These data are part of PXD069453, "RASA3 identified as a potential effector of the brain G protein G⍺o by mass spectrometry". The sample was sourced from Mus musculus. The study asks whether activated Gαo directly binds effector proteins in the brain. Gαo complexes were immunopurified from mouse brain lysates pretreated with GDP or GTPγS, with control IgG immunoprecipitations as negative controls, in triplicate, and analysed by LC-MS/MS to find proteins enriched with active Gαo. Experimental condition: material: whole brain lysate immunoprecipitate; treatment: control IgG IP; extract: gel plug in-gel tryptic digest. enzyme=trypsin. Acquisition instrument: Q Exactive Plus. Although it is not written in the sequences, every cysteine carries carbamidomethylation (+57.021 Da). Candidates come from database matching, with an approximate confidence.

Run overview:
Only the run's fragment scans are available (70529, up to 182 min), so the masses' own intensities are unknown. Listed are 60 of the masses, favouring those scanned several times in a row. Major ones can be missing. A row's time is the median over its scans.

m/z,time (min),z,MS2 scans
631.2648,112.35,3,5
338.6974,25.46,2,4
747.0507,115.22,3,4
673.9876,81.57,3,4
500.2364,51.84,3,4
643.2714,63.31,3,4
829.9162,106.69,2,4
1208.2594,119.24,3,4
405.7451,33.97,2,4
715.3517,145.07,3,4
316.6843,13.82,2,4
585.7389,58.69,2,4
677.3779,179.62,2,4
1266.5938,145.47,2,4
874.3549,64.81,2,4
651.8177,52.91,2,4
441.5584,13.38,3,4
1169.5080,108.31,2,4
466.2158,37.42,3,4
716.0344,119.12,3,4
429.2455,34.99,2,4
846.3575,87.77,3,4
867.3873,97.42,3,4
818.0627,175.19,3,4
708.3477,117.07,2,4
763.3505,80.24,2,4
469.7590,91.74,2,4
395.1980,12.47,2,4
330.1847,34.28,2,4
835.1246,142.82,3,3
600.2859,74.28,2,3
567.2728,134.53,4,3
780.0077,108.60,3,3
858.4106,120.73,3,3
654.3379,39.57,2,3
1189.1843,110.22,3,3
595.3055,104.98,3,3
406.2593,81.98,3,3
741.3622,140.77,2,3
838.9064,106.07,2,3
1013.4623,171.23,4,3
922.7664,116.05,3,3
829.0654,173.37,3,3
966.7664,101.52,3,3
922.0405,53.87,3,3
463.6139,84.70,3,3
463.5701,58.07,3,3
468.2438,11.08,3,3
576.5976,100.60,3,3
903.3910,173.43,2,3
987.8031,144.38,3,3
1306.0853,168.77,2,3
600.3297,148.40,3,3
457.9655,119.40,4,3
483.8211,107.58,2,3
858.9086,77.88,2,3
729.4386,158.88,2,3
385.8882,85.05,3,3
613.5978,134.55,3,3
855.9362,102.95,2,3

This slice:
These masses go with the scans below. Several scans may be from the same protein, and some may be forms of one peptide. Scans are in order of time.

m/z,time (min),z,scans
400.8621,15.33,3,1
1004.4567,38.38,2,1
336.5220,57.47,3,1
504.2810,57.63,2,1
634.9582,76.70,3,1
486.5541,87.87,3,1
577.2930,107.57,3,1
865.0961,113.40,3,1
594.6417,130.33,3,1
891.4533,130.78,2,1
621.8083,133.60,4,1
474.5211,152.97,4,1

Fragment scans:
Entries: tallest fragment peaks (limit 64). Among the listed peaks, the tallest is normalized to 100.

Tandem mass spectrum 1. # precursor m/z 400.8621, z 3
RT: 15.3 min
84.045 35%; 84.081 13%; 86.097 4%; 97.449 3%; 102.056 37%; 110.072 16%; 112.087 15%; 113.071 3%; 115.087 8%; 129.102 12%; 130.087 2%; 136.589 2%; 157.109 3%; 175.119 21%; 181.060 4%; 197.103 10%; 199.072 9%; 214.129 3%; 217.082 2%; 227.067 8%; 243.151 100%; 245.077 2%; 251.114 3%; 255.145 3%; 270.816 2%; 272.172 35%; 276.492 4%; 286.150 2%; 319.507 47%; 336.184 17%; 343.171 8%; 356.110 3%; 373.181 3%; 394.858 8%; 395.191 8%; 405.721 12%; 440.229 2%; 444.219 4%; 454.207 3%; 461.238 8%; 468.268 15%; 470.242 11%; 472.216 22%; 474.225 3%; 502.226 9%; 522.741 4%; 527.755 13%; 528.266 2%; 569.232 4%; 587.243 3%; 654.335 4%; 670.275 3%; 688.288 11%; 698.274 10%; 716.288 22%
Possible peptides: {"EDERGEGRPR": 0.99}
Peak assignments:
immonium E-H2O: 84.05
a1: 102.06
immonium R-NH3: 112.09
y2 2+: 136.59
y1-H2O: 157.11
y1: 175.12
internal-RG: 214.13
a2: 217.08
b2-H2O: 227.07
y4 2+: 243.15
b2: 245.08
y2-NH3: 255.15
y2: 272.17
y7 3+: 276.49
internal-ER: 286.15
y8 3+: 319.51
y6 2+: 336.18
internal-ERG: 343.17
b3-H2O: 356.11
parent-H2O 3+: 394.86
parent-NH3 3+: 395.19
y7-NH3 2+: 405.72
y4-NH3: 468.27
y8-NH3 2+: 470.24
internal-ERGE: 472.22
y9-NH3 2+: 527.76
b5-H2O: 569.23
b5: 587.24
y6-NH3: 654.34
a6: 688.29
b6-H2O: 698.27
b6: 716.29

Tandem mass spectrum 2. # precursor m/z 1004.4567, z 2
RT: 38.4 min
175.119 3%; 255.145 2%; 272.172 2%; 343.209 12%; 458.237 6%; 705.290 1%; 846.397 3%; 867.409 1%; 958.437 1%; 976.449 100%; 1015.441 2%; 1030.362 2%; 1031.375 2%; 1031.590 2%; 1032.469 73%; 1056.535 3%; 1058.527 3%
Possible peptides: not identified

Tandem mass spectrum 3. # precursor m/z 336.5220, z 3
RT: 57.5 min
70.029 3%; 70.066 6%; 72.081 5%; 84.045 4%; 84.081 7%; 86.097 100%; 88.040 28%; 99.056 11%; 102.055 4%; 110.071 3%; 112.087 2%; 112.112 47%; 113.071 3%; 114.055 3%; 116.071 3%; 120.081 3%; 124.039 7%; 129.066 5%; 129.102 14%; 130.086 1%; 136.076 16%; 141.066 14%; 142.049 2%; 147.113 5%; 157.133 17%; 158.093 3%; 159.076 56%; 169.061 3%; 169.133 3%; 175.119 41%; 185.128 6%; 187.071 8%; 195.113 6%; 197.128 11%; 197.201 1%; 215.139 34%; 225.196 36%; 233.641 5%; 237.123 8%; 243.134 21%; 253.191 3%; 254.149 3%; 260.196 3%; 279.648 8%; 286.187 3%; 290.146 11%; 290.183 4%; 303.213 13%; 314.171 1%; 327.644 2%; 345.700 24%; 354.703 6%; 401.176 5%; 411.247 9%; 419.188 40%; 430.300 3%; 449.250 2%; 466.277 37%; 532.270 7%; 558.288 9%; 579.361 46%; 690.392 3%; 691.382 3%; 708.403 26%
Possible peptides: {"DALEIYKR": 0.99}
Peak assignments:
immonium E-H2O: 84.05
immonium K-NH3: 84.08
immonium L/I: 86.10
a1: 88.04
immonium E: 102.06
immonium R-NH3: 112.09
immonium Y: 136.08
internal-AL-CO: 157.13
y1-NH3: 158.09
a2: 159.08
b2-H2O: 169.06
y1: 175.12
internal-AL: 185.13
b2: 187.07
internal-LE-CO: 215.14
y3 2+: 233.64
internal-LE: 243.13
y2-NH3: 286.19
y4 2+: 290.18
y2: 303.21
internal-ALE: 314.17
y5-H2O 2+: 345.70
y5 2+: 354.70
y6 2+: 411.25
y3-NH3: 449.25
y3: 466.28
y4: 579.36
y5-H2O: 690.39
y5-NH3: 691.38
y5: 708.40

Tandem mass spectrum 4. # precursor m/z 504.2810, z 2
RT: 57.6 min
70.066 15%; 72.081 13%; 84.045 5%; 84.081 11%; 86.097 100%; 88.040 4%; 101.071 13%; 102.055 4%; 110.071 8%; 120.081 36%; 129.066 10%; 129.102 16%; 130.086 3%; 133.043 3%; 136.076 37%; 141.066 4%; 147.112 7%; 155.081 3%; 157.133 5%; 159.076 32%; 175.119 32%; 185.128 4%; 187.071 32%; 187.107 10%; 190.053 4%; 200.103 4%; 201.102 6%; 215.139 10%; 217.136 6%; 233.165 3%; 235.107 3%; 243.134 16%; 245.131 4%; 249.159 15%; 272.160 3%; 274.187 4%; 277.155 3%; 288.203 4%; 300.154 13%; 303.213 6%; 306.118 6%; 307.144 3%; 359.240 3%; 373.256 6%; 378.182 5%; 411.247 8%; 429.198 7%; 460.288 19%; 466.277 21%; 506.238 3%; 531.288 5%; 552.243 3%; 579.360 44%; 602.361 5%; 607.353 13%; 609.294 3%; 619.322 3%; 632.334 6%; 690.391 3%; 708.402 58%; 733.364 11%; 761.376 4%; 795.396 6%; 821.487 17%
The same neutral mass as scan 3, at another charge and at about the same time. Recurring here: that scan's b2, y1, y2, y3, y4, y5 and y6 2+.
Possible peptides: {"DALEIYKR": 0.99}
Peak assignments:
immonium E-H2O: 84.05
immonium K-NH3: 84.08
immonium L/I: 86.10
a1: 88.04
immonium E: 102.06
immonium Y: 136.08
internal-AL-CO: 157.13
a2: 159.08
y1: 175.12
internal-AL: 185.13
b2: 187.07
internal-LE-CO: 215.14
internal-LE: 243.13
internal-IY-CO: 249.16
a3: 272.16
internal-IY: 277.16
b3: 300.15
y2: 303.21
y6 2+: 411.25
b4: 429.20
y3: 466.28
y4: 579.36
y5-H2O: 690.39
y5: 708.40
y6: 821.49

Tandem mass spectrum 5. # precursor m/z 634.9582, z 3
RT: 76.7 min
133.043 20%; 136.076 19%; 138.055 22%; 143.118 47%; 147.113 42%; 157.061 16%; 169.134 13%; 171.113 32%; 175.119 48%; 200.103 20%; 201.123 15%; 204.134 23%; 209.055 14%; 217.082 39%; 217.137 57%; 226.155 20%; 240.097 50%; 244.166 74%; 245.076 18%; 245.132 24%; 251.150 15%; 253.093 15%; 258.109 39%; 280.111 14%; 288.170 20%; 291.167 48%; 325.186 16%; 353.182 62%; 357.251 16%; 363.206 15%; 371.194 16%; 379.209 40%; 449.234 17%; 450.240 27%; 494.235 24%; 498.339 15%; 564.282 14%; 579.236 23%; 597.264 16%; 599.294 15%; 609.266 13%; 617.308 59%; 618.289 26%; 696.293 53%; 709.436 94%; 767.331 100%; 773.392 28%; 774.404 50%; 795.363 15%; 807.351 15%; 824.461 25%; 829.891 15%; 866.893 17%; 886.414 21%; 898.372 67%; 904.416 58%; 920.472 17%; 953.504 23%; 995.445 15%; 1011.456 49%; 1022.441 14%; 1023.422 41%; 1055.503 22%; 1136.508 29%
Possible peptides: {"MLVESSNTHPSPDDAFR": 0.70}
Peak assignments:
y1: 175.12
a2: 217.14
b2: 245.13
y16 2+: 886.41
y8: 904.42

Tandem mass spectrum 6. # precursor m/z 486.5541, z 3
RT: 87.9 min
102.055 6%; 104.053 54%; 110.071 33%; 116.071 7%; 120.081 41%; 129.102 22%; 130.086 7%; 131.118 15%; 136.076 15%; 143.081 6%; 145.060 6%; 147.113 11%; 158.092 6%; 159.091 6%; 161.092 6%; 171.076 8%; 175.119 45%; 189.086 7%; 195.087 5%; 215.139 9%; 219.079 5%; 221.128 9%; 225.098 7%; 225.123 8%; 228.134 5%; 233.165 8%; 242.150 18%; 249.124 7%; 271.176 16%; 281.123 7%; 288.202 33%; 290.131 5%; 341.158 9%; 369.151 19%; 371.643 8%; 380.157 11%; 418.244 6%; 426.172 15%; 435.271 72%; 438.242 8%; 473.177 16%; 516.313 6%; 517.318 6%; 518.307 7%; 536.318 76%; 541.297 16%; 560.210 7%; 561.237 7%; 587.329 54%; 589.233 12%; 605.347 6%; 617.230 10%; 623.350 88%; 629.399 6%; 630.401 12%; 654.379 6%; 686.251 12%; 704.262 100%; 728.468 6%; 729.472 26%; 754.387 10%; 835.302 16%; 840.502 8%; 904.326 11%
Possible peptides: {"SGSHGYDMSTFIR": 0.99}
Peak assignments:
immonium M: 104.05
immonium H: 110.07
immonium F: 120.08
immonium Y: 136.08
b2: 145.06
y1-NH3: 158.09
internal-ST-CO: 161.09
internal-ST-H2O: 171.08
y1: 175.12
internal-ST: 189.09
internal-HG: 195.09
internal-MS: 219.08
internal-TF-CO: 221.13
internal-SH: 225.10
internal-TF: 249.12
y2-NH3: 271.18
y2: 288.20
a4: 341.16
b4: 369.15
y3-NH3: 418.24
b5: 426.17
y3: 435.27
internal-HGYD: 473.18
y4-H2O: 518.31
y4: 536.32
a6: 561.24
b6: 589.23
y5: 623.35
b7-H2O: 686.25
b7: 704.26
y6: 754.39
b8: 835.30
b9-H2O: 904.33

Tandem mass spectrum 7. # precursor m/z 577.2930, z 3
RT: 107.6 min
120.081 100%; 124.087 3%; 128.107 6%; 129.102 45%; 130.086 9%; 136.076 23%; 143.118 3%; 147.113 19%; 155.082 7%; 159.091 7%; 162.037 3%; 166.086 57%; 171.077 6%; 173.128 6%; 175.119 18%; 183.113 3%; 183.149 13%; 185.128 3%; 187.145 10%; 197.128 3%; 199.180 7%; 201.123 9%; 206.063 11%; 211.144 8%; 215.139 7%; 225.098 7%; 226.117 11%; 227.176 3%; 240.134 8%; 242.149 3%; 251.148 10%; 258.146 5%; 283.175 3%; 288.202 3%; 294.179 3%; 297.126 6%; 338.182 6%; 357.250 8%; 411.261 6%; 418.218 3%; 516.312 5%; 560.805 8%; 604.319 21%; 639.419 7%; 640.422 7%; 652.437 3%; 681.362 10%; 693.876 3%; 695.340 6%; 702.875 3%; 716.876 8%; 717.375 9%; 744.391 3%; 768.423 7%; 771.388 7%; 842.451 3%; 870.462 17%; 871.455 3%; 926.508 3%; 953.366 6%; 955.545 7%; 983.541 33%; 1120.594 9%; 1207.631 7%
Possible peptides: not identified

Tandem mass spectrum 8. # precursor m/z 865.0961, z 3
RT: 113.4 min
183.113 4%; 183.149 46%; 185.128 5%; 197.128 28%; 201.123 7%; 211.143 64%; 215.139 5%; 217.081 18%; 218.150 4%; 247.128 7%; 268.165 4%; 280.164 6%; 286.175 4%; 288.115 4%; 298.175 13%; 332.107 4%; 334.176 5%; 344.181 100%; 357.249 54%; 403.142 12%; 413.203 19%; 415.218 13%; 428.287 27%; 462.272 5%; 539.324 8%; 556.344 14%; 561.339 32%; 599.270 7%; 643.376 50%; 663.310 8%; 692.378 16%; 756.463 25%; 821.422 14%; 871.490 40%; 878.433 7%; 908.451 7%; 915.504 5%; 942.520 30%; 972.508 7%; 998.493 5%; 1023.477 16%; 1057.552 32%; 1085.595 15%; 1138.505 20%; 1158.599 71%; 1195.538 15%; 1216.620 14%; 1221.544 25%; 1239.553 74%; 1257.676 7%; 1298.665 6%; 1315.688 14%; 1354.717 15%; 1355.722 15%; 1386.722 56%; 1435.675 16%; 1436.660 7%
Possible peptides: {"KGIYVMESDDTPVTDADLSQAPIK": 0.99}
Peak assignments:
internal-VT-H2O: 183.11
internal-PI-CO: 183.15
internal-PV: 197.13
internal-VT: 201.12
internal-PI: 211.14
internal-ES: 217.08
internal-TPV-H2O: 280.16
internal-TPV: 298.18
internal-ESD: 332.11
internal-GIY: 334.18
y3: 357.25
internal-TDAD: 403.14
internal-DTPV: 413.20
y4: 428.29
b4: 462.27
y5: 556.34
b5: 561.34
internal-PVTDAD: 599.27
y6: 643.38
b6: 692.38
y7: 756.46
b7: 821.42
y8: 871.49
b8: 908.45
y9: 942.52
b9: 1023.48
y10: 1057.55
b10: 1138.51
y11: 1158.60
b11-H2O: 1221.54
b11: 1239.55
y12: 1257.68
y13: 1354.72
y13 M+1: 1355.72
b13: 1435.68

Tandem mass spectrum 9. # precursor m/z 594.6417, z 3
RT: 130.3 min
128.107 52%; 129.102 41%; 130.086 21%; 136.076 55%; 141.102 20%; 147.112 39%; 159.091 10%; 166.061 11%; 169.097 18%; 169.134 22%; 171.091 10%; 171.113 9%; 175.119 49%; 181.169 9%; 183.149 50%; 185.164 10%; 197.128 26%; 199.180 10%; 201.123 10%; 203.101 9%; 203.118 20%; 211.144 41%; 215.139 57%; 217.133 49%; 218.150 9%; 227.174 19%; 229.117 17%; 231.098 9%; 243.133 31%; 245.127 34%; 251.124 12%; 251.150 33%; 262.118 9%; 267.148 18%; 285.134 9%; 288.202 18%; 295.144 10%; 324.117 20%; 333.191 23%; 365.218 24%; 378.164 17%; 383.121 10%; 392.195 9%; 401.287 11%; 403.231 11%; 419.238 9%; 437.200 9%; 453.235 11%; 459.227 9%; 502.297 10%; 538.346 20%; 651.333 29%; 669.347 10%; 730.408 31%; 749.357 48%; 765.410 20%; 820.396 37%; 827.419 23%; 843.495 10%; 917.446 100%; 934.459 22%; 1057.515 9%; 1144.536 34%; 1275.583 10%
Possible peptides: {"EDPLLTPVPASENPFR": 0.90}
Peak assignments:
y1: 175.12
y4 2+: 267.15
b3-H2O: 324.12
internal-PVPA: 365.22
y3: 419.24
b4-H2O: 437.20
y8 2+: 459.23
b6-H2O: 651.33
b6: 669.35
y6: 749.36
y7: 820.40
y8: 917.45
Likely interfering peptide: IPFFMSTECEHLIR, 3+, precursor 593.96. Ions: b2 211.14, y2 288.20, y3 401.29, y4 538.35, y6 827.42, y8 1057.52, y9 1144.54, y10 1275.58

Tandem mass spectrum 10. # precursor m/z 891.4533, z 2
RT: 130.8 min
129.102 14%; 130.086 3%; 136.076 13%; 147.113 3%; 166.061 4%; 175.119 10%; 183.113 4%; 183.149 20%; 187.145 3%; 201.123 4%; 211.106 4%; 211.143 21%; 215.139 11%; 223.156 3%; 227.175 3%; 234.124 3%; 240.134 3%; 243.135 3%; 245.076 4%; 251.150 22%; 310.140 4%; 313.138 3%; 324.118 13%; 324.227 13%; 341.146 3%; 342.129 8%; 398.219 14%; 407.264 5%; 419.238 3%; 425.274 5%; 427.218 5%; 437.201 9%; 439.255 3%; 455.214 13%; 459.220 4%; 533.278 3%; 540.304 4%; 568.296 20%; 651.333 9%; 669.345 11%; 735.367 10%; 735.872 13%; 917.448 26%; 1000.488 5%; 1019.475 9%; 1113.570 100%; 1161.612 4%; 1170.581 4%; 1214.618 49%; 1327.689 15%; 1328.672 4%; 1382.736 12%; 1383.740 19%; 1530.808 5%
Same neutral mass as scan 9, at another charge and at about the same time. Shared peaks include that scan's b6, y1, y3, y8 and y8 2+.
Possible peptides: {"EDPLLTPVPASENPFR": 0.99}
Peak assignments:
y1: 175.12
internal-PL-CO: 183.15
internal-LT-CO: 187.15
internal-PL: 211.14
internal-LT: 215.14
internal-LL: 227.18
b2: 245.08
b3-H2O: 324.12
internal-PLL: 324.23
internal-ENP: 341.15
b3: 342.13
y3: 419.24
internal-PLLT: 425.27
a4: 427.22
b4-H2O: 437.20
internal-DPLL: 439.26
b4: 455.21
y8 2+: 459.22
y4: 533.28
a5: 540.30
b5: 568.30
b6-H2O: 651.33
b6: 669.35
y8: 917.45
y10: 1113.57
y11: 1214.62
y12: 1327.69

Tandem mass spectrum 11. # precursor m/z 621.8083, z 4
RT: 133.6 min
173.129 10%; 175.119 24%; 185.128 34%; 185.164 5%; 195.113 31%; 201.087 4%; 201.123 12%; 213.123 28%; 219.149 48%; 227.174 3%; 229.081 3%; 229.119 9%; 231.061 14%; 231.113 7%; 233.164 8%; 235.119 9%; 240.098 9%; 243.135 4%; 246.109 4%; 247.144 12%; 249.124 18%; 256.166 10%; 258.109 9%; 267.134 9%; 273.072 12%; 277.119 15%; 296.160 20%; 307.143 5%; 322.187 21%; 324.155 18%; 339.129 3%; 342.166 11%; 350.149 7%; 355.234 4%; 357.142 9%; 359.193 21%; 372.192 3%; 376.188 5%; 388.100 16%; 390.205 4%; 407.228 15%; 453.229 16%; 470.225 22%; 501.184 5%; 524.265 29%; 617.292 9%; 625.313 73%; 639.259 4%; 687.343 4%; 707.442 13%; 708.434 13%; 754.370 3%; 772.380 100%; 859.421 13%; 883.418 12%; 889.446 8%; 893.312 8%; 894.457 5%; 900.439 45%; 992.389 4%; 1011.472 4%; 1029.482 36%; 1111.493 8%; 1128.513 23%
Possible peptides: {"FVEFLAPHDVSVFHSYTTPYK": 0.90}
Peak assignments:
a2: 219.15
b2: 247.14
y5-H2O 2+: 296.16
internal-PHD: 350.15
b3: 376.19
y3-NH3: 390.21
y3: 407.23
y6-H2O: 754.37
y6: 772.38
y7: 859.42
y15 2+: 889.45

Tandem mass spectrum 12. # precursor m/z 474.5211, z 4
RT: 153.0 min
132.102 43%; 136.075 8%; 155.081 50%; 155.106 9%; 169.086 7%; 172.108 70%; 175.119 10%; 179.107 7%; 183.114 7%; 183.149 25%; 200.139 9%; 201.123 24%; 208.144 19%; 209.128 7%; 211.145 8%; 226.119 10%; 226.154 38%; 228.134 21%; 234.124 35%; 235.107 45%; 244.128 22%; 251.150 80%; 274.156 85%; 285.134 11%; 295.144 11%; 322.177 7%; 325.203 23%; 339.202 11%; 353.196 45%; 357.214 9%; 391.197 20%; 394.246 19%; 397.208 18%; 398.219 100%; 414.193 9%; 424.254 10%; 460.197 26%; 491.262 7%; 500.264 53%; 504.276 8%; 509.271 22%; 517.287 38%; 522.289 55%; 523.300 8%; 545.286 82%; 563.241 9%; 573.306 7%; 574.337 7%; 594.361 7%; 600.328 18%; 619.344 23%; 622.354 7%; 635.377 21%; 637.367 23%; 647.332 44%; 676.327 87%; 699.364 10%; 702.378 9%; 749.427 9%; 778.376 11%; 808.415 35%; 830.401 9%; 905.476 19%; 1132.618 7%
Possible peptides: {"KPPAKDPLADLNIKDFL": 0.98}
Peak assignments:
y1: 132.10
b2-H2O: 208.14
b2-NH3: 209.13
b2: 226.15
b4: 394.25
b8 2+: 424.25
y4-H2O: 504.28
b10 2+: 517.29
y4: 522.29
y5: 635.38
b6: 637.37
y6: 749.43

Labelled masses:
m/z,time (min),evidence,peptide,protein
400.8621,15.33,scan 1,EDERGEGRPR,Camsap1
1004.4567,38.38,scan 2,not assigned,-
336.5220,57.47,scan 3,DALEIYKR,Snap91
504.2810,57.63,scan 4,DALEIYKR,Snap91
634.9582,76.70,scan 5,MLVESSNTHPSPDDAFR (uncertain),"Per2, if the peptide is right"
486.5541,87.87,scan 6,SGSHGYDMSTFIR,Snap91
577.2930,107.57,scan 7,not assigned,-
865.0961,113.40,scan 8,KGIYVMESDDTPVTDADLSQAPIK,Camsap1
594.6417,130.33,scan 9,EDPLLTPVPASENPFR,Gng2
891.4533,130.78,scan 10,EDPLLTPVPASENPFR,Gng2
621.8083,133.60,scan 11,FVEFLAPHDVSVFHSYTTPYK,Per2
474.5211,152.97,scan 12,KPPAKDPLADLNIKDFL,Snap91

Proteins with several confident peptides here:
- Scans 1 and 8: 2 peptides of Calmodulin-regulated spectrin-associated protein 1 (Camsap1, A2AHC3). These scans cover residues 116-139 and 609-618 of its 1581 residues.
- Scans 3, 4, 6 and 12: 3 peptides of Clathrin coat assembly protein AP180 (Snap91, Q61548). These scans cover residues 113-125, 232-239 and 885-901 of its 901 residues.